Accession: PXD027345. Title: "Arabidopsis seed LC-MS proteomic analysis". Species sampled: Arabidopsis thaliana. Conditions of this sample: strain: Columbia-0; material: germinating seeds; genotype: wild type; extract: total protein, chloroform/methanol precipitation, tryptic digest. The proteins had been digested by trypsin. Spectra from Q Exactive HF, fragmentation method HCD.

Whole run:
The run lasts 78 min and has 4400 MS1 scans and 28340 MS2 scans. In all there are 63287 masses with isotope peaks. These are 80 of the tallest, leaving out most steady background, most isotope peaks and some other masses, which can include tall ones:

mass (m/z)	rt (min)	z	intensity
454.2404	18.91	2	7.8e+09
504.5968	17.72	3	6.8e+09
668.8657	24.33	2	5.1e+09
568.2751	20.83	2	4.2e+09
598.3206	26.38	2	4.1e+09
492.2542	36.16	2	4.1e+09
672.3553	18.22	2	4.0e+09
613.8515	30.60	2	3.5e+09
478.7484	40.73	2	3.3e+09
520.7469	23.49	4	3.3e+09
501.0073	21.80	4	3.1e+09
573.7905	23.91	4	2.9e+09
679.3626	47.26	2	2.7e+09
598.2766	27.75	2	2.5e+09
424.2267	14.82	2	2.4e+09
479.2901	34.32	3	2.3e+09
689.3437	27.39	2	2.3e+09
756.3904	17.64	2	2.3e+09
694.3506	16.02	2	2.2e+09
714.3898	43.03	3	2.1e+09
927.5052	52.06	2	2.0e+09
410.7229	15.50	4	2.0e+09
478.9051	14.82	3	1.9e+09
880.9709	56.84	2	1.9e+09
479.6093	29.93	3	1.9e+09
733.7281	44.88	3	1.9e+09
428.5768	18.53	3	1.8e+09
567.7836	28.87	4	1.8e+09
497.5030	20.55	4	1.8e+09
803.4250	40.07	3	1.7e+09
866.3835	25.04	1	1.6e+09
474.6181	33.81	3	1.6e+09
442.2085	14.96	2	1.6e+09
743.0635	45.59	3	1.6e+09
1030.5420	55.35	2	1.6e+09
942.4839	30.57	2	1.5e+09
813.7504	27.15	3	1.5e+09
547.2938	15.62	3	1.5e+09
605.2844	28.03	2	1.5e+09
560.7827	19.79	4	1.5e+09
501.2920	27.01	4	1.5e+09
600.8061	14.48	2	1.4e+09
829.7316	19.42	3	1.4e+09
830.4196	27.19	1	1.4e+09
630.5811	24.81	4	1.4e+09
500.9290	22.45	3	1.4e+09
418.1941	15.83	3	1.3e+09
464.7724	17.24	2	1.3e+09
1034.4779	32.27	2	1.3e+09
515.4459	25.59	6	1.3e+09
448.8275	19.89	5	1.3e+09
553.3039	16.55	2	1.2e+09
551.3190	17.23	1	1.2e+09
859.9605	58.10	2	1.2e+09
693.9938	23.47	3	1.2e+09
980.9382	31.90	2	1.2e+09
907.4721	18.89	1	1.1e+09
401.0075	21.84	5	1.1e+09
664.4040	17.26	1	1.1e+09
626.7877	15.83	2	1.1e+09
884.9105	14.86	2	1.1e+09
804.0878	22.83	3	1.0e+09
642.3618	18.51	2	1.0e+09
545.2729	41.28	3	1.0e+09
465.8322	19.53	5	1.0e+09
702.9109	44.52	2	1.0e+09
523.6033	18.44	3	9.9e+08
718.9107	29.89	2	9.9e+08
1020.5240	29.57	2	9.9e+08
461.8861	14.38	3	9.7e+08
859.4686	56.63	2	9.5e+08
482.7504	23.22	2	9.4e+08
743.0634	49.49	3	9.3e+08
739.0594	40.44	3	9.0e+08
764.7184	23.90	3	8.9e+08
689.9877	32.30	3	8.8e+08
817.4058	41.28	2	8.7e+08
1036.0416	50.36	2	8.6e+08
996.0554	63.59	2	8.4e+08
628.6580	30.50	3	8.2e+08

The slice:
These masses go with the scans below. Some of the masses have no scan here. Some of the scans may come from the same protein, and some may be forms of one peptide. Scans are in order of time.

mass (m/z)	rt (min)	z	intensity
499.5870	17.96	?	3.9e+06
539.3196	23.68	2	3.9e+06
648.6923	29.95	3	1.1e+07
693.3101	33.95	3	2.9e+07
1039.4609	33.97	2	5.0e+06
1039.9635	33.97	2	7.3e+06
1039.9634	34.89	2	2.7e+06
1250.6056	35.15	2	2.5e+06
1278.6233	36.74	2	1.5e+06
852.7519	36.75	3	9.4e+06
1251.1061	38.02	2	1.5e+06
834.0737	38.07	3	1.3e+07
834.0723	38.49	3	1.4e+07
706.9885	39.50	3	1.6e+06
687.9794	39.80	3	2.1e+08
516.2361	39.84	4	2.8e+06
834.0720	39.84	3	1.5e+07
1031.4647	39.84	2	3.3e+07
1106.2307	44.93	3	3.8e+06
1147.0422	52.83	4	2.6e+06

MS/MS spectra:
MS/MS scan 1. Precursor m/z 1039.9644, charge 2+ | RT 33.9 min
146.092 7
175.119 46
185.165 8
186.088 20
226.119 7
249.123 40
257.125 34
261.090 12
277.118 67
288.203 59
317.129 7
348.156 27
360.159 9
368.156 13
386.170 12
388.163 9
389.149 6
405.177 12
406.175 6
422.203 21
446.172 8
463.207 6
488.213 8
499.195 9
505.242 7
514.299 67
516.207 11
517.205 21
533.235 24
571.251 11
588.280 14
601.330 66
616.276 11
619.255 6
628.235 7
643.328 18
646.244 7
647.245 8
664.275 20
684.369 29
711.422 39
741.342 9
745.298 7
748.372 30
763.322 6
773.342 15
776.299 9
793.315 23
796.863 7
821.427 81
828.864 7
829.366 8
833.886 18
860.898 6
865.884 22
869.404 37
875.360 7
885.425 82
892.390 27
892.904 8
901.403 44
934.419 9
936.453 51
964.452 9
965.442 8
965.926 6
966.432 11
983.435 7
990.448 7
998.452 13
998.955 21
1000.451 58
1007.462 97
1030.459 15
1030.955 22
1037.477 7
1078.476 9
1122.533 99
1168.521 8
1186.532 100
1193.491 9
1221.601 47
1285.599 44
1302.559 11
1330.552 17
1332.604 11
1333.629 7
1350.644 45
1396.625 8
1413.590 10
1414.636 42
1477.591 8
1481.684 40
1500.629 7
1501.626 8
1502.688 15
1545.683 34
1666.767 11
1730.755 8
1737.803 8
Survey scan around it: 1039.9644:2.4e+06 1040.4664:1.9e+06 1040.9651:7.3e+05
Peak labels: 175.12 (y1), 288.20 (y2), 514.30 (y4), 601.33 (y5), 748.37 (y6), 885.43 (y7), 1000.45 (y8), 1186.53 (y9), 1285.60 (y10), 1414.64 (y11), 1545.68 (y12), 773.34 (y12++), 1730.76 (y14), 865.88 (y14++), 901.40 (y15++), 965.93 (y16++), 277.12 (b2), 348.16 (b3), 405.18 (b4), 533.24 (b5), 664.28 (b6), 793.32 (b7), 892.39 (b8), 1078.48 (b9), 1193.49 (b10), 1330.55 (b11), 1477.59 (b12), 684.37 (y6-CH4SO), 821.43 (y7-CH4SO), 936.45 (y8-CH4SO), 1122.53 (y9-CH4SO), 1168.52 (y9-H2O), 1221.60 (y10-CH4SO), 1350.64 (y11-CH4SO), 1396.63 (y11-H2O), 1481.68 (y12-CH4SO), 741.34 (y12-CH4SO++), 828.86 (y13-NH3++), 1666.77 (y14-CH4SO), 833.89 (y14-CH4SO++), 1737.80 (y15-CH4SO), 869.40 (y15-CH4SO++), 516.21 (b5-NH3), 647.25 (b6-NH3), 776.30 (b7-NH3), 875.36 (b8-NH3), 1413.59 (b12-CH4SO), 1500.63 (b13-CH4SO), 249.12 (a2), 505.24 (a5), 1302.56 (a11), 1007.46 (precursor-CH4SO++), 1030.46 (precursor-H2O++), 1030.96 (precursor-NH3++), 186.09 (int GQ), 257.13 (int AGQ), 261.09 (int ME), 317.13 (int GQM), 360.16 (int MEV), 386.17 (int EAGQ), 388.16 (int AGQM), 389.15 (int QME), 446.17 (int GQME), 829.37 (y13-NH3++ 13C), 966.43 (y16++ 13C), 1501.63 (b13-CH4SO 13C)
First choice: FEAGQMEVWDHM(+15.99)SPELR selected as M+1, 99%
Protein: 12S seed storage protein CRD (CRD, Q9ZWA9)

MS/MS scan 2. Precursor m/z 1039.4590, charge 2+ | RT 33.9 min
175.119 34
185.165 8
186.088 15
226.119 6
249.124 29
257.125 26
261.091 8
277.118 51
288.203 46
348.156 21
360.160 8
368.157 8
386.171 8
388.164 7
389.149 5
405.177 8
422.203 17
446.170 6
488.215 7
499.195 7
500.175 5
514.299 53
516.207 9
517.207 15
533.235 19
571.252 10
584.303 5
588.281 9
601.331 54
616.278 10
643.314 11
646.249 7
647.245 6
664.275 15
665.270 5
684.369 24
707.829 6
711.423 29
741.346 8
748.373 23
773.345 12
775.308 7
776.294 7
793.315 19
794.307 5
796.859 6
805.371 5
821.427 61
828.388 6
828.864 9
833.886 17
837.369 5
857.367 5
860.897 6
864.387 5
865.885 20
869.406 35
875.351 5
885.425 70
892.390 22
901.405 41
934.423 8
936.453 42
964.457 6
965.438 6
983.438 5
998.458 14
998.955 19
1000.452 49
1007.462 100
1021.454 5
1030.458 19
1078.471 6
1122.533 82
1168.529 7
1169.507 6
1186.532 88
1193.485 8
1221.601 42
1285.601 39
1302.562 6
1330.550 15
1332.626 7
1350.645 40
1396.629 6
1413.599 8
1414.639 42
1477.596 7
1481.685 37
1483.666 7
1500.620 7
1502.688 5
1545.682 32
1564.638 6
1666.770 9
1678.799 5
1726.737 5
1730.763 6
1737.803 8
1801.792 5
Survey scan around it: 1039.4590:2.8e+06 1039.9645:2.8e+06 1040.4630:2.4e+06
Peak labels: 175.12 (y1), 288.20 (y2), 514.30 (y4), 601.33 (y5), 748.37 (y6), 885.43 (y7), 1000.45 (y8), 1186.53 (y9), 1285.60 (y10), 1414.64 (y11), 707.83 (y11++), 1545.68 (y12), 773.35 (y12++), 837.37 (y13++), 1730.76 (y14), 865.89 (y14++), 1801.79 (y15), 901.41 (y15++), 277.12 (b2), 348.16 (b3), 405.18 (b4), 533.24 (b5), 664.28 (b6), 793.32 (b7), 892.39 (b8), 1078.47 (b9), 1193.49 (b10), 1330.55 (b11), 1477.60 (b12), 584.30 (y5-NH3), 684.37 (y6-CH4SO), 821.43 (y7-CH4SO), 936.45 (y8-CH4SO), 1122.53 (y9-CH4SO), 1168.53 (y9-H2O), 1169.51 (y9-NH3), 1221.60 (y10-CH4SO), 1350.65 (y11-CH4SO), 1396.63 (y11-H2O), 1481.69 (y12-CH4SO), 741.35 (y12-CH4SO++), 805.37 (y13-CH4SO++), 828.86 (y13-NH3++), 1666.77 (y14-CH4SO), 833.89 (y14-CH4SO++), 857.37 (y14-NH3++), 1737.80 (y15-CH4SO), 869.41 (y15-CH4SO++), 516.21 (b5-NH3), 647.25 (b6-NH3), 775.31 (b7-H2O), 776.29 (b7-NH3), 1413.60 (b12-CH4SO), 1500.62 (b13-CH4SO), 249.12 (a2), 864.39 (a8), 1302.56 (a11), 1007.46 (precursor-CH4SO++), 1030.46 (precursor-H2O++), 186.09 (int GQ), 257.13 (int AGQ), 261.09 (int ME), 360.16 (int MEV), 388.16 (int AGQM), 389.15 (int QME), 446.17 (int GQME), 488.22 (int QMEV)
First choice: FEAGQMEVWDHM(+15.99)SPELR, 99%
Protein: 12S seed storage protein CRD (CRD, Q9ZWA9)

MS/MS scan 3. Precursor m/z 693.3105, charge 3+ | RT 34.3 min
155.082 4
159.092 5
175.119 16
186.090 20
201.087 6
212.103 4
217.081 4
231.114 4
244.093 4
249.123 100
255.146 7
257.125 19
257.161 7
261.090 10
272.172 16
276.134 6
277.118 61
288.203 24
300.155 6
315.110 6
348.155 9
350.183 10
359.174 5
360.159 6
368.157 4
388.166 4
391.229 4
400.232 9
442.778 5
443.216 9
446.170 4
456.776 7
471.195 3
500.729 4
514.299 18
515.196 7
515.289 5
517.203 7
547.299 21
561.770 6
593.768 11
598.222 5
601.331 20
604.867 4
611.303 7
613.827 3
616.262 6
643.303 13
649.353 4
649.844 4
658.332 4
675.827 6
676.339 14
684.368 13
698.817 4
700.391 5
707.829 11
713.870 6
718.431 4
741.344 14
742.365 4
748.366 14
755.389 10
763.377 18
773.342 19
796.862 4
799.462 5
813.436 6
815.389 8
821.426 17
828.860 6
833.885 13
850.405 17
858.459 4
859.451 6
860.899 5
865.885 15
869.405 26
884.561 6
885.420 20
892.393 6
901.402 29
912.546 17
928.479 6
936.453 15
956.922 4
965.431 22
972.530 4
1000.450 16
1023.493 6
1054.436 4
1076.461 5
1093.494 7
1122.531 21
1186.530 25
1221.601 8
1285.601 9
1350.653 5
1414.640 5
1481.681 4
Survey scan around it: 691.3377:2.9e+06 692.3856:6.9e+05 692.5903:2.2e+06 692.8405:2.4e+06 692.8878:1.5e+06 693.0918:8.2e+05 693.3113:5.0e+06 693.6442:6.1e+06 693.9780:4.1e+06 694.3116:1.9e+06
The same neutral mass as scan 2, at another charge and at about the same time. The peaks in common include that scan's y8, y9, y10, y11, y11++, y12++, y14++ and y15++.
Peak labels: 175.12 (y1), 288.20 (y2), 514.30 (y4), 601.33 (y5), 748.37 (y6), 885.42 (y7), 443.22 (y7++), 1000.45 (y8), 500.73 (y8++), 1186.53 (y9), 593.77 (y9++), 1285.60 (y10), 643.30 (y10++), 1414.64 (y11), 707.83 (y11++), 773.34 (y12++), 865.89 (y14++), 901.40 (y15++), 277.12 (b2), 348.16 (b3), 892.39 (b8), 684.37 (y6-CH4SO), 821.43 (y7-CH4SO), 936.45 (y8-CH4SO), 1122.53 (y9-CH4SO), 561.77 (y9-CH4SO++), 1221.60 (y10-CH4SO), 611.30 (y10-CH4SO++), 675.83 (y11-CH4SO++), 698.82 (y11-H2O++), 1481.68 (y12-CH4SO), 741.34 (y12-CH4SO++), 828.86 (y13-NH3++), 833.89 (y14-CH4SO++), 869.41 (y15-CH4SO++), 956.92 (y16-H2O++), 249.12 (a2), 201.09 (int EA), 257.13 (int AGQ), 261.09 (int ME), 360.16 (int MEV), 388.17 (int AGQM), 446.17 (int GQME), 159.09 (imm. W)
First choice: FEAGQMEVWDHM(+15.99)SPELR, 99%
Protein: 12S seed storage protein CRD (CRD, Q9ZWA9)

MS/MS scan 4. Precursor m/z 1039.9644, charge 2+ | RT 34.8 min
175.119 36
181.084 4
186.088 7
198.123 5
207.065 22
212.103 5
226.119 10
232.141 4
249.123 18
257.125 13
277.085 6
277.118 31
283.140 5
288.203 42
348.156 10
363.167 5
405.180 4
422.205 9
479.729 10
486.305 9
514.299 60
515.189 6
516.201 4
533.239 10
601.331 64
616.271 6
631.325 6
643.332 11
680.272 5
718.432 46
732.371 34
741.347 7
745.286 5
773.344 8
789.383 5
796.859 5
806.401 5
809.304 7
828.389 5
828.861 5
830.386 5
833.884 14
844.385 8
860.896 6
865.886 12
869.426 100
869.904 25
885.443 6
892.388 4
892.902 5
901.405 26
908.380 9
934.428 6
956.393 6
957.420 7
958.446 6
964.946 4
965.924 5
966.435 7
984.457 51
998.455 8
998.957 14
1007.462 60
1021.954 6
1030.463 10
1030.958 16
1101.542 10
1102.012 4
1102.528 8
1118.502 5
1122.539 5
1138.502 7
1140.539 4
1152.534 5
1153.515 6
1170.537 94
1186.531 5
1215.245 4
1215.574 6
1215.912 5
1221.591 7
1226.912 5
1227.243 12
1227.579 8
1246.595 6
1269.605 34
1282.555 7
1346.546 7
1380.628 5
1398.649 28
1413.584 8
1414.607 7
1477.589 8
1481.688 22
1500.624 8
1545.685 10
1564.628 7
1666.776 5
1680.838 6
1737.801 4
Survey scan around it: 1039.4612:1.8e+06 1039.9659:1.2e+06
Peak labels: 175.12 (y1), 288.20 (y2), 514.30 (y4), 601.33 (y5), 732.37 (y6), 869.43 (y7), 984.46 (y8), 1170.54 (y9), 1269.61 (y10), 1398.65 (y11), 1545.69 (y12), 773.34 (y12++), 865.89 (y14++), 901.41 (y15++), 965.92 (y16++), 277.12 (b2), 348.16 (b3), 405.18 (b4), 533.24 (b5), 680.27 (b6), 908.38 (b8), 1346.55 (b11), 1477.59 (b12), 1564.63 (b13), 1152.53 (y9-H2O), 1153.52 (y9-NH3), 1380.63 (y11-H2O), 1481.69 (y12-CH4SO), 741.35 (y12-CH4SO++), 828.86 (y13-NH3++), 1666.78 (y14-CH4SO), 833.88 (y14-CH4SO++), 1737.80 (y15-CH4SO), 957.42 (y16-NH3++), 616.27 (b6-CH4SO), 844.39 (b8-CH4SO), 1282.56 (b11-CH4SO), 1413.58 (b12-CH4SO), 1500.62 (b13-CH4SO), 249.12 (a2), 1007.46 (precursor-CH4SO++), 1030.46 (precursor-H2O++), 186.09 (int GQ), 257.13 (int AGQ), 277.09 (int M(+15.99)E), 1030.96 (precursor-H2O++ 13C)
First choice: FEAGQM(+15.99)EVWDHMSPELR selected as M+1, 99%
Protein: 12S seed storage protein CRD (CRD, Q9ZWA9)

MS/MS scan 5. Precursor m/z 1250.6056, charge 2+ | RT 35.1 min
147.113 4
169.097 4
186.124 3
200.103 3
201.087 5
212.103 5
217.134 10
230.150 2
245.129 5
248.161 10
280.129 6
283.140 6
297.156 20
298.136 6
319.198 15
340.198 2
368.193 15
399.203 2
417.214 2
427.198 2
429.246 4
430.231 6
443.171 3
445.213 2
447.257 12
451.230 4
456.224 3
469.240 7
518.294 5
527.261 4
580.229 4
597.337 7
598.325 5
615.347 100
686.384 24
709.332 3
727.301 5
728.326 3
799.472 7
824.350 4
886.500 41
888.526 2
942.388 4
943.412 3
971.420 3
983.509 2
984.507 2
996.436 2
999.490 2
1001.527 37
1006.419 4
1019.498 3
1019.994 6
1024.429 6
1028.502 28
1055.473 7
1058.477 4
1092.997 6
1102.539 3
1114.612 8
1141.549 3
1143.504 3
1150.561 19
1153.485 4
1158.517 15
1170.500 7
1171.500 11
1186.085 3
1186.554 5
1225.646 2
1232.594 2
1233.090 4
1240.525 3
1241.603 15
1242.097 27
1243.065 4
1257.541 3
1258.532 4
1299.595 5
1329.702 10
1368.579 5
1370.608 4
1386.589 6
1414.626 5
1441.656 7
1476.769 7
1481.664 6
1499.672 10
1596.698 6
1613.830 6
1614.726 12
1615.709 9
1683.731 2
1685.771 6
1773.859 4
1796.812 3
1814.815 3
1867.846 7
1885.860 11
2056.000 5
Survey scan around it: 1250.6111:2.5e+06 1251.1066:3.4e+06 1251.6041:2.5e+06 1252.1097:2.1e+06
Peak labels: 147.11 (y1), 248.16 (y2), 319.20 (y3), 447.26 (y4), 518.29 (y5), 615.35 (y6), 686.38 (y7), 799.47 (y8), 886.50 (y9), 1001.53 (y10), 1114.61 (y11), 1329.70 (y13), 1476.77 (y14), 1613.83 (y15), 1773.86 (y16), 2056.00 (y19), 1028.50 (y19++), 1150.56 (y21++), 1186.09 (y22++), 201.09 (b2), 298.14 (b3), 445.21 (b4), 1024.43 (b9), 1171.50 (b10), 1258.53 (b11), 1386.59 (b12), 1499.67 (b13), 1814.82 (b16), 1885.86 (b17), 230.15 (y2-H2O), 429.25 (y4-H2O), 430.23 (y4-NH3), 597.34 (y6-H2O), 598.33 (y6-NH3), 983.51 (y10-H2O), 984.51 (y10-NH3), 1225.65 (y12-NH3), 1019.50 (y19-H2O++), 1019.99 (y19-NH3++), 1141.55 (y21-H2O++), 280.13 (b3-H2O), 427.20 (b4-H2O), 709.33 (b7-H2O), 1006.42 (b9-H2O), 1153.49 (b10-H2O), 1240.53 (b11-H2O), 1368.58 (b12-H2O), 1481.66 (b13-H2O), 1596.70 (b14-H2O), 1683.73 (b15-H2O), 1796.81 (b16-H2O), 1867.85 (b17-H2O), 417.21 (a4), 996.44 (a9), 1143.50 (a10), 1241.60 (precursor-H2O++), 1242.10 (precursor-NH3++), 169.10 (int AP), 200.10 (int AQ), 212.10 (int PN), 217.13 (int PF-CO), 245.13 (int PF), 283.14 (int PNA), 297.16 (int PAQ), 368.19 (int APAQ), 443.17 (int PNAC(+57.02)), 456.22 (int PFPN), 469.24 (int PAQAT), 527.26 (int PFPNA), 580.23 (int PNAC(+57.02)H), 727.30 (int PNAC(+57.02)HF)
First choice: EAPFPNAC(+57.02)HFSQIN(+0.98)SLAPAQATK, 99%
Protein: 12S seed storage protein CRD (CRD, Q9ZWA9)

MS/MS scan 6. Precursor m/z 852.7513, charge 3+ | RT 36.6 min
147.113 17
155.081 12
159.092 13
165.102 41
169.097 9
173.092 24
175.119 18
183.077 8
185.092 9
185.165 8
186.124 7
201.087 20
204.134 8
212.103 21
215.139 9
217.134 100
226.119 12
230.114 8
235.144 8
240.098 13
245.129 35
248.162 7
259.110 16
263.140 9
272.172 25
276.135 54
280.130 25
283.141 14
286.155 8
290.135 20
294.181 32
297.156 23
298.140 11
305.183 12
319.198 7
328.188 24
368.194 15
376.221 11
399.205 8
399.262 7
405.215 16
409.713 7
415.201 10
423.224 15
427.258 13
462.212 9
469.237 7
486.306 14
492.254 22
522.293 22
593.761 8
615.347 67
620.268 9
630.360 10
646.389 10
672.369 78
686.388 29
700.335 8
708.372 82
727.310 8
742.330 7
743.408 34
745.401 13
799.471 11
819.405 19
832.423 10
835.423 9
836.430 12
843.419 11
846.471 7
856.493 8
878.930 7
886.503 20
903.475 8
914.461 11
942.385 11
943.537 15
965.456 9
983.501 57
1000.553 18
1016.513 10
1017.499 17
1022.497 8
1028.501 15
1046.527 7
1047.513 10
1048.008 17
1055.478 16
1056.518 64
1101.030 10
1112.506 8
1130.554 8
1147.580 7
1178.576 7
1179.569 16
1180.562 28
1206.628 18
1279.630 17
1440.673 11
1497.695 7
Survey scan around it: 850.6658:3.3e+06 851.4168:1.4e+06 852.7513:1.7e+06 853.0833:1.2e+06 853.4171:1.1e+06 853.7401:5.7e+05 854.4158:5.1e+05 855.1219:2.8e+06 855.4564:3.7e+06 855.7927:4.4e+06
Against scan 5, the neutral mass is about 56.04 Da heavier. The peaks in common include that scan's b3, y1, y2, y3, y6, y7, y8 and y9. Shifted by that mass, divided by the ion's charge: that scan's y19++ to 1056.52, y21++ to 1178.58.
Peak labels: 147.11 (y1), 248.16 (y2), 319.20 (y3), 615.35 (y6), 686.39 (y7), 799.47 (y8), 886.50 (y9), 1000.55 (y10), 835.42 (y15++), 1056.52 (y19++), 1178.58 (y21++), 201.09 (b2), 298.14 (b3), 1055.48 (b19++), 983.50 (y10-NH3), 492.25 (y10-NH3++), 1047.51 (y19-H2O++), 1048.01 (y19-NH3++), 183.08 (b2-H2O), 280.13 (b3-H2O), 173.09 (a2), 283.14 (int PNA), 297.16 (int PAQ), 368.19 (int APAQ), 469.24 (int PAQAT)
First choice: EAPFPNAC(+57.02)H(+57.02)FSQINSLAPAQATK, 65% or anything else, 35%
Protein: 12S seed storage protein CRD (CRD, Q9ZWA9), if the peptide is right

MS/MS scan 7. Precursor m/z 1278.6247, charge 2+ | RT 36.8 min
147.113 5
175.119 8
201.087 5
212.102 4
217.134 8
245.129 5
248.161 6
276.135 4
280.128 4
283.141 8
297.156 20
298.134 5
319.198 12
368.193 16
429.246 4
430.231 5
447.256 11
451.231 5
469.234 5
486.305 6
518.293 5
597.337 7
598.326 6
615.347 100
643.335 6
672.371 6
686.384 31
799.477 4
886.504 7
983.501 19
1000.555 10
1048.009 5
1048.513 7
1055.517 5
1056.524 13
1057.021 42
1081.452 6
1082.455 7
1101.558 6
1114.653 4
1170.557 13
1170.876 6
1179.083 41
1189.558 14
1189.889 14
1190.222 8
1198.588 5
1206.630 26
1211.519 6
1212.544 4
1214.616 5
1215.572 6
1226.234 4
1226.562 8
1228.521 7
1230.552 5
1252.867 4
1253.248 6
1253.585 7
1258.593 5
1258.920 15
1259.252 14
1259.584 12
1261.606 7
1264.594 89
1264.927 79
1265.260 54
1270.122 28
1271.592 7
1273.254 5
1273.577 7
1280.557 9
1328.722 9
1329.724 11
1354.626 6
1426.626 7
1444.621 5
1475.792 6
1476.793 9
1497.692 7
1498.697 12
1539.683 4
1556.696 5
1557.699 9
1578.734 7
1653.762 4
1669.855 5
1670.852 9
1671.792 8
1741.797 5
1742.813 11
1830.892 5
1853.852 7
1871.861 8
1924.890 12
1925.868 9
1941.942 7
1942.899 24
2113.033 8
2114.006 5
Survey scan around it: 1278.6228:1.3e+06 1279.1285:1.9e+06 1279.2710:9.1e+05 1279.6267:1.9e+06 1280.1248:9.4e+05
Compared with scan 5, this peptide measures about 56.04 Da heavier. Recurring here: scan 5's y1, y2, y3, y4, y5, y6, y7 and y9. Shifted by that mass, divided by the ion's charge: scan 5's y15 to 1669.86, y19++ to 1056.52.
Peak labels: 147.11 (y1), 248.16 (y2), 319.20 (y3), 447.26 (y4), 518.29 (y5), 615.35 (y6), 686.38 (y7), 886.50 (y9), 1328.72 (y13), 1475.79 (y14), 1669.86 (y15), 1056.52 (y19++), 201.09 (b2), 1081.45 (b9), 1228.52 (b10), 1556.70 (b13), 429.25 (y4-H2O), 430.23 (y4-NH3), 597.34 (y6-H2O), 598.33 (y6-NH3), 1048.01 (y19-NH3++), 280.13 (b3-H2O), 1539.68 (b13-NH3), 283.14 (int PNA), 297.16 (int PAQ), 368.19 (int APAQ), 1048.51 (y19-NH3++ 13C), 1082.46 (b9 13C), 1329.72 (y13 13C), 1476.79 (y14 13C)
First choice: EAPFPNAC(+57.02)H(+57.02)FSQINSLAPAQATK, 90%
Protein: 12S seed storage protein CRD (CRD, Q9ZWA9)

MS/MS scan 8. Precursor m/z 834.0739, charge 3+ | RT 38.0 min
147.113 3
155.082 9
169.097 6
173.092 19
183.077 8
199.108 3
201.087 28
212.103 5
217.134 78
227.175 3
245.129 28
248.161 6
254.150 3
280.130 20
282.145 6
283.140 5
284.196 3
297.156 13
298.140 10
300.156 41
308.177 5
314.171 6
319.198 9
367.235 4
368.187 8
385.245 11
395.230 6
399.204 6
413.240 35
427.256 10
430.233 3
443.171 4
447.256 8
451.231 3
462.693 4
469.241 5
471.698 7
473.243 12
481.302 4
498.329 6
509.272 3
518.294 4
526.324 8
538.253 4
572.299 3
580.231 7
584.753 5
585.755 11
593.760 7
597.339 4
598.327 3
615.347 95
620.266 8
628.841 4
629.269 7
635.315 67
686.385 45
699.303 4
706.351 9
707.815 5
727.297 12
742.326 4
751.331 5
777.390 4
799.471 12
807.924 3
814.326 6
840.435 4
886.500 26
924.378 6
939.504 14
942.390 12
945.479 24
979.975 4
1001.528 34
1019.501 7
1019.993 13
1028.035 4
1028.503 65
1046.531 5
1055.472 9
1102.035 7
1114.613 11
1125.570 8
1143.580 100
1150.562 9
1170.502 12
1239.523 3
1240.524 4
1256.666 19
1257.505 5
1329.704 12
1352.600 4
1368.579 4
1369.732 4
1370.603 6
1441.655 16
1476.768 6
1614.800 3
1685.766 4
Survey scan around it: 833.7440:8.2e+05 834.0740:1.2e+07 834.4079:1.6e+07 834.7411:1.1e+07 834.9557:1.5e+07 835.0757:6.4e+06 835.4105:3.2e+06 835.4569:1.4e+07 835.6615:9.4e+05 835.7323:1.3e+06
The same neutral mass as scan 5, in a different charge state, but 3 min later. Shared peaks include that scan's y8, y9, y10, y11, y13, y14, y19++ and y21++.
Peak labels: 147.11 (y1), 248.16 (y2), 319.20 (y3), 447.26 (y4), 518.29 (y5), 615.35 (y6), 308.18 (y6++), 686.39 (y7), 799.47 (y8), 886.50 (y9), 1001.53 (y10), 1114.61 (y11), 1329.70 (y13), 1476.77 (y14), 979.98 (y18++), 1028.50 (y19++), 1102.04 (y20++), 1150.56 (y21++), 201.09 (b2), 298.14 (b3), 430.23 (y4-NH3), 597.34 (y6-H2O), 598.33 (y6-NH3), 1019.50 (y19-H2O++), 1019.99 (y19-NH3++), 183.08 (b2-H2O), 280.13 (b3-H2O), 1240.52 (b11-H2O), 1368.58 (b12-H2O), 173.09 (a2), 283.14 (int PNA), 297.16 (int PAQ), 443.17 (int PNAC(+57.02)), 469.24 (int PAQAT), 580.23 (int PNAC(+57.02)H), 727.30 (int PNAC(+57.02)HF)
First choice: EAPFPNAC(+57.02)HFSQIN(+0.98)SLAPAQATK, 99%
Protein: 12S seed storage protein CRD (CRD, Q9ZWA9)

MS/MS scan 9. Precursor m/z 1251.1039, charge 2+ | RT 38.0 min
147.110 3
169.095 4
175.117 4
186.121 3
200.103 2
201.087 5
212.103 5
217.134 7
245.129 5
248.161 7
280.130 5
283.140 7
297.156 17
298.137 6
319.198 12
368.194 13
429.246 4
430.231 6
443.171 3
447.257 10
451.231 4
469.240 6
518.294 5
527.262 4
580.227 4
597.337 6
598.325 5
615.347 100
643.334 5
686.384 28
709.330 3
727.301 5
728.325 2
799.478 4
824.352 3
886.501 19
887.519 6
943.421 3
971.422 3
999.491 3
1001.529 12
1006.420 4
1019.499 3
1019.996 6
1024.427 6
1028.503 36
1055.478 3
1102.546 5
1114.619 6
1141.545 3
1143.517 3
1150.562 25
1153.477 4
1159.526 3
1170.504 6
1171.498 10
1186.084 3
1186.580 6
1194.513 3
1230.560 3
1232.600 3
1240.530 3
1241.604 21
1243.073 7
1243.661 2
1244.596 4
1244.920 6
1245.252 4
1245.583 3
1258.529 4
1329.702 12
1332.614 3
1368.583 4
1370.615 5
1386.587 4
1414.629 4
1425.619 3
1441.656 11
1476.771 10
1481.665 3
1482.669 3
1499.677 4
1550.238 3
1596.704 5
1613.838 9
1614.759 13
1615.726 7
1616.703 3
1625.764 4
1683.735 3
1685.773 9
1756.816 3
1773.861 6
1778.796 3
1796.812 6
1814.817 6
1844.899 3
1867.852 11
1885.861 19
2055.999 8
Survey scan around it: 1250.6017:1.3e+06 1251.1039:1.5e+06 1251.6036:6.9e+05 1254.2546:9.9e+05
Peak labels: 248.16 (y2), 319.20 (y3), 447.26 (y4), 518.29 (y5), 615.35 (y6), 686.38 (y7), 886.50 (y9), 1001.53 (y10), 1114.62 (y11), 1329.70 (y13), 1476.77 (y14), 1613.84 (y15), 1773.86 (y16), 1844.90 (y17), 2056.00 (y19), 1028.50 (y19++), 1150.56 (y21++), 1186.08 (y22++), 201.09 (b2), 298.14 (b3), 1024.43 (b9), 1171.50 (b10), 1258.53 (b11), 1386.59 (b12), 1499.68 (b13), 1814.82 (b16), 1885.86 (b17), 429.25 (y4-H2O), 430.23 (y4-NH3), 597.34 (y6-H2O), 598.33 (y6-NH3), 1019.50 (y19-H2O++), 1020.00 (y19-NH3++), 280.13 (b3-H2O), 709.33 (b7-H2O), 1006.42 (b9-H2O), 1240.53 (b11-H2O), 1368.58 (b12-H2O), 1481.67 (b13-H2O), 1596.70 (b14-H2O), 1683.74 (b15-H2O), 1796.81 (b16-H2O), 1867.85 (b17-H2O), 1241.60 (precursor-H2O++), 200.10 (int AQ), 212.10 (int PN), 217.13 (int PF-CO), 245.13 (int PF), 283.14 (int PNA), 297.16 (int PAQ), 368.19 (int APAQ), 443.17 (int PNAC(+57.02)), 469.24 (int PAQAT), 527.26 (int PFPNA), 580.23 (int PNAC(+57.02)H), 727.30 (int PNAC(+57.02)HF), 1186.58 (y22++ 13C), 1482.67 (b13-H2O 13C)
First choice: EAPFPNAC(+57.02)HFSQIN(+0.98)SLAPAQATK selected as M+1, 90%
Protein: 12S seed storage protein CRD (CRD, Q9ZWA9)

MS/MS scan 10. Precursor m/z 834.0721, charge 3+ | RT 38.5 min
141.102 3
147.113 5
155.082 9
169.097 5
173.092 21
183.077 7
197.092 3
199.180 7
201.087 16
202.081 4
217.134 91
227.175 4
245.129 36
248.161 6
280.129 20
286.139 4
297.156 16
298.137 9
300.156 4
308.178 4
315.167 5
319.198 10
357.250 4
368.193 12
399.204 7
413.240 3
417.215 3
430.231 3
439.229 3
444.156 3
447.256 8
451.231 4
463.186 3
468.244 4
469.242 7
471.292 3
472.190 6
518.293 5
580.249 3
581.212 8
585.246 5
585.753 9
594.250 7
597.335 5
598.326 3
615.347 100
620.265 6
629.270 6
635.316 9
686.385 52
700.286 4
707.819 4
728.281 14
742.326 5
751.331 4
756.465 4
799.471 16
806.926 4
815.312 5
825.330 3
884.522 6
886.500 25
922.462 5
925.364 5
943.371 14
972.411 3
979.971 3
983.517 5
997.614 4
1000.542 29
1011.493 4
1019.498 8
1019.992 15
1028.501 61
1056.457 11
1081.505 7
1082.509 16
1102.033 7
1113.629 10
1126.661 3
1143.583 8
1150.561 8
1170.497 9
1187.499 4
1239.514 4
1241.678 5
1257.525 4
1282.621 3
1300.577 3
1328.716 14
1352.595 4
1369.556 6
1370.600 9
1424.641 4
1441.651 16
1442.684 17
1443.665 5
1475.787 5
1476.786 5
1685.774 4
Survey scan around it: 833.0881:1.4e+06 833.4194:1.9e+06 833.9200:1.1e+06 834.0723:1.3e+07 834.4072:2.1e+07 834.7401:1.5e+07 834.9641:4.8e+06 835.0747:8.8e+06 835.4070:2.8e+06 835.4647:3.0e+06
Same neutral mass as scan 5, at another charge, but 3 min later. A modification may sit on another residue here, which would move the fragments between the two sites. Shared peaks include that scan's y4, y5, y6, y7, y8, y9, y19++ and y21++.
Peak labels: 147.11 (y1), 248.16 (y2), 319.20 (y3), 447.26 (y4), 518.29 (y5), 615.35 (y6), 308.18 (y6++), 686.39 (y7), 799.47 (y8), 886.50 (y9), 1000.54 (y10), 1113.63 (y11), 1241.68 (y12), 1328.72 (y13), 1475.79 (y14), 806.93 (y15++), 922.46 (y17++), 979.97 (y18++), 1028.50 (y19++), 1102.03 (y20++), 1150.56 (y21++), 201.09 (b2), 298.14 (b3), 430.23 (y4-NH3), 597.34 (y6-H2O), 598.33 (y6-NH3), 983.52 (y10-NH3), 1019.50 (y19-H2O++), 1019.99 (y19-NH3++), 183.08 (b2-H2O), 280.13 (b3-H2O), 1369.56 (b12-H2O), 742.33 (b13-NH3++), 1082.51 (b20-H2O++), 173.09 (a2), 141.10 (int AP-CO), 169.10 (int AP), 202.08 (int NS), 217.13 (int PF-CO), 245.13 (int PF), 297.16 (int PAQ), 315.17 (int INS), 368.19 (int APAQ), 444.16 (int PN(+0.98)AC(+57.02)), 469.24 (int PAQAT), 581.21 (int PN(+0.98)AC(+57.02)H), 728.28 (int PN(+0.98)AC(+57.02)HF), 1476.79 (y14 13C)
First choice: EAPFPN(+0.98)AC(+57.02)HFSQINSLAPAQATK, 99%
Protein: 12S seed storage protein CRD (CRD, Q9ZWA9)

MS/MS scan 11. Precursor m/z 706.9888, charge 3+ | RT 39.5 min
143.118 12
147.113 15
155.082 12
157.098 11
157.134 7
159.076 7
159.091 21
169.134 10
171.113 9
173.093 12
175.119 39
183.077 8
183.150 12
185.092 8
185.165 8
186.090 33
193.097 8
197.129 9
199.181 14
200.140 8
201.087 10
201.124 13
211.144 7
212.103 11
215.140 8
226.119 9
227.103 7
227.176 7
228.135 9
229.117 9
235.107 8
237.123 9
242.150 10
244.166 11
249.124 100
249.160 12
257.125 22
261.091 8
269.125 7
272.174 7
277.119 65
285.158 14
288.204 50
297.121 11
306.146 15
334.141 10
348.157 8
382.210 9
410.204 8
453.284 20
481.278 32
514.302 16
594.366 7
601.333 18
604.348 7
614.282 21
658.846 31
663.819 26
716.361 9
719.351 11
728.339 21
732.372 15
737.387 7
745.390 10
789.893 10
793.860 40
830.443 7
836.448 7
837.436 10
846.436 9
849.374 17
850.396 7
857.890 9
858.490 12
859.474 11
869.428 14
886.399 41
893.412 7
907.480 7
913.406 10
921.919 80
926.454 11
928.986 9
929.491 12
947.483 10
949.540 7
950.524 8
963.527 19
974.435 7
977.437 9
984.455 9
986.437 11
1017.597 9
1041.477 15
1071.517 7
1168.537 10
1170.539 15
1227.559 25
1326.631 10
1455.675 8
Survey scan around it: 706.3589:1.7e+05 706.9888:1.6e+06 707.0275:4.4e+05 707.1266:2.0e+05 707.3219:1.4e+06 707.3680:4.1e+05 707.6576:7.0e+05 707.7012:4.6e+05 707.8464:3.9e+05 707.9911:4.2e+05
Relative to scan 3, this peptide measures about 41.03 Da heavier. Shared peaks include that scan's b2, b3, y1, y2, y4 and y5. Shifted by that mass, divided by the ion's charge: scan 3's y7 to 926.45, y8 to 1041.48, y9 to 1227.56, y9++ to 614.28, y10 to 1326.63.
Peak labels: 175.12 (y1), 288.20 (y2), 514.30 (y4), 601.33 (y5), 732.37 (y6), 926.45 (y7), 1041.48 (y8), 1227.56 (y9), 614.28 (y9++), 1326.63 (y10), 663.82 (y10++), 1455.68 (y11), 728.34 (y11++), 793.86 (y12++), 857.89 (y13++), 886.40 (y14++), 921.92 (y15++), 986.44 (y16++), 277.12 (b2), 348.16 (b3), 849.37 (y13-NH3++), 913.41 (y15-NH3++), 977.44 (y16-H2O++), 249.12 (a2), 157.10 (int SP-CO), 173.09 (int EA-CO), 183.08 (int EA-H2O), 185.09 (int SP), 201.09 (int EA), 201.12 (int EV-CO), 227.10 (int PE), 229.12 (int EV), 257.13 (int AGQ), 261.09 (int ME), 159.09 (imm. W)
First choice: FEAGQMEVWDH(+57.02)MSPELR, 55% or FEAGQMEVWD(+57.02)HMSPELR, 15% or anything else, 30%
Protein: 12S seed storage protein CRD (CRD, Q9ZWA9), if the peptide is right

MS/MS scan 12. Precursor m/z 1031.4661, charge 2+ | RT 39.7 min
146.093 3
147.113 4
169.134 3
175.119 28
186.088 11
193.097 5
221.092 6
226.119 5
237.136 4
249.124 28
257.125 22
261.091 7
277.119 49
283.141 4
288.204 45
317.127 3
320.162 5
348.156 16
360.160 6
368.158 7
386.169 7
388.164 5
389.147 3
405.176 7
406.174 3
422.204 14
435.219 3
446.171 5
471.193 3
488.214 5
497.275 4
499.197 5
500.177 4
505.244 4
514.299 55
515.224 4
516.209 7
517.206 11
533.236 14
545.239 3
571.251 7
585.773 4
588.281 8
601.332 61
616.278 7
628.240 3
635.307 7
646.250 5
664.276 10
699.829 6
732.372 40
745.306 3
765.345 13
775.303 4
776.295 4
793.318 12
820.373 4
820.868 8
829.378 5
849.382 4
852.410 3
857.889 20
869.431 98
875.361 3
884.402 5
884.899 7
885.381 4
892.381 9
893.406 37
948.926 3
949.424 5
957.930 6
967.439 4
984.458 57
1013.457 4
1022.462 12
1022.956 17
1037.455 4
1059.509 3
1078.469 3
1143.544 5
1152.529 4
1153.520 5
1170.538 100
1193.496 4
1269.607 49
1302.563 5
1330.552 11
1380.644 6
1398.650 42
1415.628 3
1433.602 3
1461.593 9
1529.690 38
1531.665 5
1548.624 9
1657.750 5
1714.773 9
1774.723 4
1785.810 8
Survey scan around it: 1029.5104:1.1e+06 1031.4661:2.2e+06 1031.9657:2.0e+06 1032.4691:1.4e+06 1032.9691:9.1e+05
Relative to scan 2, the neutral mass is about 15.99 Da lighter. Shared peaks include that scan's b8, b9, b10, b11, y1, y2, y4 and y5. Moved by the same mass: scan 2's b12 to 1461.59, y6 to 732.37, y7 to 869.43, y8 to 984.46, y9 to 1170.54.
Peak labels: 175.12 (y1), 288.20 (y2), 514.30 (y4), 601.33 (y5), 732.37 (y6), 869.43 (y7), 984.46 (y8), 1170.54 (y9), 585.77 (y9++), 1269.61 (y10), 635.31 (y10++), 1398.65 (y11), 699.83 (y11++), 1529.69 (y12), 765.35 (y12++), 1657.75 (y13), 829.38 (y13++), 1714.77 (y14), 857.89 (y14++), 1785.81 (y15), 893.41 (y15++), 957.93 (y16++), 277.12 (b2), 348.16 (b3), 405.18 (b4), 533.24 (b5), 664.28 (b6), 793.32 (b7), 892.38 (b8), 1078.47 (b9), 1193.50 (b10), 1330.55 (b11), 1461.59 (b12), 1548.62 (b13), 1774.72 (b15), 497.28 (y4-NH3), 852.41 (y7-NH3), 967.44 (y8-NH3), 1152.53 (y9-H2O), 1153.52 (y9-NH3), 1380.64 (y11-H2O), 820.37 (y13-H2O++), 820.87 (y13-NH3++), 849.38 (y14-NH3++), 884.40 (y15-H2O++), 884.90 (y15-NH3++), 948.93 (y16-H2O++), 949.42 (y16-NH3++), 515.22 (b5-H2O), 516.21 (b5-NH3), 775.30 (b7-H2O), 776.30 (b7-NH3), 875.36 (b8-NH3), 249.12 (a2), 320.16 (a3), 505.24 (a5), 1302.56 (a11), 1433.60 (a12), 1022.46 (precursor-H2O++), 1022.96 (precursor-NH3++), 186.09 (int GQ), 257.13 (int AGQ), 261.09 (int ME), 317.13 (int GQM), 360.16 (int MEV), 386.17 (int EAGQ), 388.16 (int AGQM), 389.15 (int QME), 446.17 (int GQME), 488.21 (int QMEV)
First choice: FEAGQMEVWDHMSPELR, 99%
Protein: 12S seed storage protein CRD (CRD, Q9ZWA9)

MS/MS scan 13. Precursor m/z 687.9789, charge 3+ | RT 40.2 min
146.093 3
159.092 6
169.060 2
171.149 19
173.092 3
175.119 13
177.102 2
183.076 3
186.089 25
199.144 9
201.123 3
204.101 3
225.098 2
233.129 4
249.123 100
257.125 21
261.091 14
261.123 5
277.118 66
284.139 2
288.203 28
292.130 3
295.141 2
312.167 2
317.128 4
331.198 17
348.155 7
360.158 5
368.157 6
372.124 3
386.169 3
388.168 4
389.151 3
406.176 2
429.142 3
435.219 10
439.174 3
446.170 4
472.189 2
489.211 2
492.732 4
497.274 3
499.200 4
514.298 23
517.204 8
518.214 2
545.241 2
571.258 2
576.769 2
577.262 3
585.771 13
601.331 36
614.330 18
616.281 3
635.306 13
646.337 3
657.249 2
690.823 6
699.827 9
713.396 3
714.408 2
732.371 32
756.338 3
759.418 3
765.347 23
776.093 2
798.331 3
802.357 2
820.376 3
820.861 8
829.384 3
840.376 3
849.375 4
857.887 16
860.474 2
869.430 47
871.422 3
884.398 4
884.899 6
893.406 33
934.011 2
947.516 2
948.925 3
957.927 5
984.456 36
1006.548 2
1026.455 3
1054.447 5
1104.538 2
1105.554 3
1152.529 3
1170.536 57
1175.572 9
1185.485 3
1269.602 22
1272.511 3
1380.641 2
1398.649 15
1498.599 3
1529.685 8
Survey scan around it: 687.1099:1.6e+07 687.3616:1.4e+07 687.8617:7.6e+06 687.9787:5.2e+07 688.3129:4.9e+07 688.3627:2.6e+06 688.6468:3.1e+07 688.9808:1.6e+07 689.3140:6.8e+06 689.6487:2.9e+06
Same neutral mass as scan 12, at another charge. Recurring here: that scan's y11, y11++, y12, y12++, y13++, y14++, y15++ and y16++.
Peak labels: 175.12 (y1), 288.20 (y2), 514.30 (y4), 601.33 (y5), 732.37 (y6), 869.43 (y7), 435.22 (y7++), 984.46 (y8), 492.73 (y8++), 1170.54 (y9), 585.77 (y9++), 1269.60 (y10), 635.31 (y10++), 1398.65 (y11), 699.83 (y11++), 1529.69 (y12), 765.35 (y12++), 829.38 (y13++), 857.89 (y14++), 893.41 (y15++), 957.93 (y16++), 277.12 (b2), 348.16 (b3), 497.27 (y4-NH3), 1152.53 (y9-H2O), 576.77 (y9-H2O++), 577.26 (y9-NH3++), 1380.64 (y11-H2O), 690.82 (y11-H2O++), 756.34 (y12-H2O++), 820.38 (y13-H2O++), 820.86 (y13-NH3++), 849.38 (y14-NH3++), 884.40 (y15-H2O++), 884.90 (y15-NH3++), 948.93 (y16-H2O++), 249.12 (a2), 186.09 (int GQ), 257.13 (int AGQ), 261.09 (int ME), 317.13 (int GQM), 360.16 (int MEV), 386.17 (int EAGQ), 388.17 (int AGQM), 389.15 (int QME), 439.17 (int WDH), 446.17 (int GQME), 159.09 (imm. W)
First choice: FEAGQMEVWDHMSPELR, 99%
Protein: 12S seed storage protein CRD (CRD, Q9ZWA9)

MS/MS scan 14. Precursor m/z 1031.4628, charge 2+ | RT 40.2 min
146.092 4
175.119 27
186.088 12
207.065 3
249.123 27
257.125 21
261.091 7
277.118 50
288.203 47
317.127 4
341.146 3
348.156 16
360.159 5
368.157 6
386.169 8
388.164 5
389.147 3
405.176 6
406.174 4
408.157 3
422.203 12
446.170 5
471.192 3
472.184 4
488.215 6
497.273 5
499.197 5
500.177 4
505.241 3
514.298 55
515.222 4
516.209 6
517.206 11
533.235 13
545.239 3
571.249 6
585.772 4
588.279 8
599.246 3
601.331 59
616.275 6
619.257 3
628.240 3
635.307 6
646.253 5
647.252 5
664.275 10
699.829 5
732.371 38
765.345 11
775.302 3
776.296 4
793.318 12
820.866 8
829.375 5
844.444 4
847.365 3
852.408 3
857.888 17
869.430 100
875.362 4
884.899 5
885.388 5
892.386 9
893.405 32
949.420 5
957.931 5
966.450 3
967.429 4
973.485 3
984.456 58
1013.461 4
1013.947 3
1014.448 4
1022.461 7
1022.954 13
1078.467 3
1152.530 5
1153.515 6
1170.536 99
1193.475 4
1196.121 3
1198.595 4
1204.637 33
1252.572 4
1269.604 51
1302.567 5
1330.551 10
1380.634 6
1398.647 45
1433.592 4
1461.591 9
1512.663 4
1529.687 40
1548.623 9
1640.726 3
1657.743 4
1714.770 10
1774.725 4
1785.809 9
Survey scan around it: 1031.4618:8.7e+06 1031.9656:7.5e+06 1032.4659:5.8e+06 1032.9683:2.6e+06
The same neutral mass as scan 13, at another charge and at about the same time. Shared peaks include that scan's y11, y11++, y12, y12++, y13++, y14++, y15++ and y16++.
Peak labels: 175.12 (y1), 288.20 (y2), 514.30 (y4), 601.33 (y5), 732.37 (y6), 869.43 (y7), 984.46 (y8), 1170.54 (y9), 585.77 (y9++), 1269.60 (y10), 635.31 (y10++), 1398.65 (y11), 699.83 (y11++), 1529.69 (y12), 765.35 (y12++), 1657.74 (y13), 829.38 (y13++), 1714.77 (y14), 857.89 (y14++), 1785.81 (y15), 893.41 (y15++), 957.93 (y16++), 277.12 (b2), 348.16 (b3), 405.18 (b4), 533.24 (b5), 664.28 (b6), 793.32 (b7), 892.39 (b8), 1078.47 (b9), 1330.55 (b11), 1461.59 (b12), 1548.62 (b13), 1774.73 (b15), 497.27 (y4-NH3), 852.41 (y7-NH3), 966.45 (y8-H2O), 967.43 (y8-NH3), 1152.53 (y9-H2O), 1153.52 (y9-NH3), 1252.57 (y10-NH3), 1380.63 (y11-H2O), 1512.66 (y12-NH3), 1640.73 (y13-NH3), 820.87 (y13-NH3++), 884.90 (y15-NH3++), 949.42 (y16-NH3++), 515.22 (b5-H2O), 516.21 (b5-NH3), 647.25 (b6-NH3), 775.30 (b7-H2O), 776.30 (b7-NH3), 875.36 (b8-NH3), 249.12 (a2), 505.24 (a5), 1433.59 (a12), 1022.46 (precursor-H2O++), 1022.95 (precursor-NH3++), 186.09 (int GQ), 257.13 (int AGQ), 261.09 (int ME), 317.13 (int GQM), 360.16 (int MEV), 386.17 (int EAGQ), 388.16 (int AGQM), 389.15 (int QME), 446.17 (int GQME), 488.22 (int QMEV)
First choice: FEAGQMEVWDHMSPELR, 99%
Protein: 12S seed storage protein CRD (CRD, Q9ZWA9)

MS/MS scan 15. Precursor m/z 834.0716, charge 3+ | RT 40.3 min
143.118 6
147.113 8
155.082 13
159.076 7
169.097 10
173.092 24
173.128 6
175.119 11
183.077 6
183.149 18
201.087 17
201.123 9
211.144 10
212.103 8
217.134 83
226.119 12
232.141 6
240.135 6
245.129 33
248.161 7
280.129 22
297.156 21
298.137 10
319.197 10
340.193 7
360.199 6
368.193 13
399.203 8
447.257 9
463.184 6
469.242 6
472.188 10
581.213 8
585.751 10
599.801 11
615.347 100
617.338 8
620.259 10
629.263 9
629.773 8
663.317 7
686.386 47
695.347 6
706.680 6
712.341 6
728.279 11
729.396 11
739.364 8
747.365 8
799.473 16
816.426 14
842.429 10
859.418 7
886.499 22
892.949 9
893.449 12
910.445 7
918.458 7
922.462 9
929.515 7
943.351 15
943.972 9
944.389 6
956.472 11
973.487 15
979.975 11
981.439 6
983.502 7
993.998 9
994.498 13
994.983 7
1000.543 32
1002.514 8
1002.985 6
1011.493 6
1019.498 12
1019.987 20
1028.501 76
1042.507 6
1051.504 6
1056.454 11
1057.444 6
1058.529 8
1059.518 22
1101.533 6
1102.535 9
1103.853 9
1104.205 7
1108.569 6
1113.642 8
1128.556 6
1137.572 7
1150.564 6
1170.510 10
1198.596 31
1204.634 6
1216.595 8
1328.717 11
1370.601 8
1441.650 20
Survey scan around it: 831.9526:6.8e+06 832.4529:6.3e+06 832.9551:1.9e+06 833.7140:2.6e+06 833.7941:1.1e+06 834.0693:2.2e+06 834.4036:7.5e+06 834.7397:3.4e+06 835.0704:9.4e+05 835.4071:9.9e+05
Same precursor as scan 10, but 2 min later. Shared peaks include scan 10's y8, y9, y10, y13, y17++, y18++, y19++ and y21++.
Peak labels: 147.11 (y1), 248.16 (y2), 319.20 (y3), 447.26 (y4), 615.35 (y6), 686.39 (y7), 799.47 (y8), 886.50 (y9), 1000.54 (y10), 1328.72 (y13), 922.46 (y17++), 979.98 (y18++), 1028.50 (y19++), 1150.56 (y21++), 201.09 (b2), 298.14 (b3), 729.40 (y14-H2O++), 1019.50 (y19-H2O++), 1019.99 (y19-NH3++), 183.08 (b2-H2O), 280.13 (b3-H2O), 173.09 (a2), 240.14 (int APA), 297.16 (int PAQ), 368.19 (int APAQ), 469.24 (int PAQAT), 581.21 (int PN(+0.98)AC(+57.02)H), 728.28 (int PN(+0.98)AC(+57.02)HF)
First choice: EAPFPN(+0.98)AC(+57.02)HFSQINSLAPAQATK, 95%
Protein: 12S seed storage protein CRD (CRD, Q9ZWA9)

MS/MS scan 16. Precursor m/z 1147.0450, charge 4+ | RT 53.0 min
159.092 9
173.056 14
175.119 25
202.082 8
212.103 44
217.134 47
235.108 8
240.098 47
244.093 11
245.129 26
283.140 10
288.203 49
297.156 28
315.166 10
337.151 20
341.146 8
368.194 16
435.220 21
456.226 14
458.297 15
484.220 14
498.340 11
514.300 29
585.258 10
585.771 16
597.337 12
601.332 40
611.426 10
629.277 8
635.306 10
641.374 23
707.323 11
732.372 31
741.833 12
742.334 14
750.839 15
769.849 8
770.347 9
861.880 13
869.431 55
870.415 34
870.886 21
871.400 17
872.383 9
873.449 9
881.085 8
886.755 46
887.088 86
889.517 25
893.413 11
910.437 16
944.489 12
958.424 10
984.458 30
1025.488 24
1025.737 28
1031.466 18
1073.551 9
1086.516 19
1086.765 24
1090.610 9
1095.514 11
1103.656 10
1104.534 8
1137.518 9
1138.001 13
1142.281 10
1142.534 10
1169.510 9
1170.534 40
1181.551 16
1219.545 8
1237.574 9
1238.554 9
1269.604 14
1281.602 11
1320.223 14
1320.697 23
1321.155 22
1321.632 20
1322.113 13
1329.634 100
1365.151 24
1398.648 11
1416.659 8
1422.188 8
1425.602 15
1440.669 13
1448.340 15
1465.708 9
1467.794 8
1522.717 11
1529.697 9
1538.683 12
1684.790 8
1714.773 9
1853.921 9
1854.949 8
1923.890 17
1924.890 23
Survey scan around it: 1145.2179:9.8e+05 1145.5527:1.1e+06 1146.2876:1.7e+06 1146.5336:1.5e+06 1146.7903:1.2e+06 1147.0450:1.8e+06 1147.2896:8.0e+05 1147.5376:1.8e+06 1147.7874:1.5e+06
Relative to scan 12, the neutral mass is about 2523.23 Da heavier. Recurring here: that scan's y9, y9++, y10, y10++, y11, y12, y14 and y15++.
Peak labels: 175.12 (y1), 288.20 (y2), 514.30 (y4), 601.33 (y5), 732.37 (y6), 869.43 (y7), 435.22 (y7++), 984.46 (y8), 1170.53 (y9), 585.77 (y9++), 1269.60 (y10), 635.31 (y10++), 1398.65 (y11), 1529.70 (y12), 1714.77 (y14), 893.41 (y15++), 1031.47 (y17++), 1095.51 (y18++), 1181.55 (y20++), 1329.63 (y23++), 886.76 (y23+++), 1365.15 (y24++), 910.44 (y24+++), 173.06 (b1), 244.09 (b2), 341.15 (b3), 770.35 (b7), 872.38 (b15++), 484.22 (y8-NH3++), 1137.52 (y19-NH3++), 1142.53 (precursor-H2O++++), 202.08 (int NS), 212.10 (int PN), 217.13 (int PF-CO), 235.11 (int FS), 245.13 (int PF), 283.14 (int PNA), 297.16 (int PAQ), 315.17 (int INS), 368.19 (int APAQ), 456.23 (int PFPN), 597.34 (int PAQATK), 159.09 (imm. W), 887.09 (y23+++ 13C)
First choice: (+43.01)-EAPFPNAC(+57.02)HFSQINSLAPAQATKFEAGQMEVWDHMSPELR, 90%
Protein: 12S seed storage protein CRD (CRD, Q9ZWA9)

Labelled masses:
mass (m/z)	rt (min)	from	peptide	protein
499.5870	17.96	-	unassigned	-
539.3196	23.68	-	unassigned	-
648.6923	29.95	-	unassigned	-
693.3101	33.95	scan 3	FEAGQMEVWDHM(+15.99)SPELR	CRD
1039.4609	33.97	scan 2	FEAGQMEVWDHM(+15.99)SPELR	CRD
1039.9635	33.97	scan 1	FEAGQMEVWDHM(+15.99)SPELR selected as M+1	CRD
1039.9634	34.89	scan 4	FEAGQM(+15.99)EVWDHMSPELR selected as M+1	CRD
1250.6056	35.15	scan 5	EAPFPNAC(+57.02)HFSQIN(+0.98)SLAPAQATK	CRD
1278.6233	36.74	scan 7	EAPFPNAC(+57.02)H(+57.02)FSQINSLAPAQATK	CRD
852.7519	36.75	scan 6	EAPFPNAC(+57.02)H(+57.02)FSQINSLAPAQATK (uncertain)	CRD, if the peptide is right
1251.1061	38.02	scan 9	EAPFPNAC(+57.02)HFSQIN(+0.98)SLAPAQATK selected as M+1	CRD
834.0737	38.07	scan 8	EAPFPNAC(+57.02)HFSQIN(+0.98)SLAPAQATK	CRD
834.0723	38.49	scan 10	EAPFPN(+0.98)AC(+57.02)HFSQINSLAPAQATK	CRD
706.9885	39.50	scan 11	FEAGQMEVWDH(+57.02)MSPELR (uncertain)	CRD, if the peptide is right
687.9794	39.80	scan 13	FEAGQMEVWDHMSPELR	CRD
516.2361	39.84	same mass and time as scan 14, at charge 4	FEAGQMEVWDHMSPELR	CRD
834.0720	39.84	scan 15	EAPFPN(+0.98)AC(+57.02)HFSQINSLAPAQATK	CRD
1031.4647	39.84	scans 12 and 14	FEAGQMEVWDHMSPELR	CRD
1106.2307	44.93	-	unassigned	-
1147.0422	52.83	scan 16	(+43.01)-EAPFPNAC(+57.02)HFSQINSLAPAQATKFEAGQMEVWDHMSPELR	CRD

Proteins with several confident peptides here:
- Scans 1, 2, 3, 4, 5, 7, 8, 9, 10, 12, 13, 14, 15 and 16: 3 peptides of 12S seed storage protein CRD (CRD, Q9ZWA9). These scans cover residues 29-68 of its 451 residues. Scans 6 and 11 may belong here too.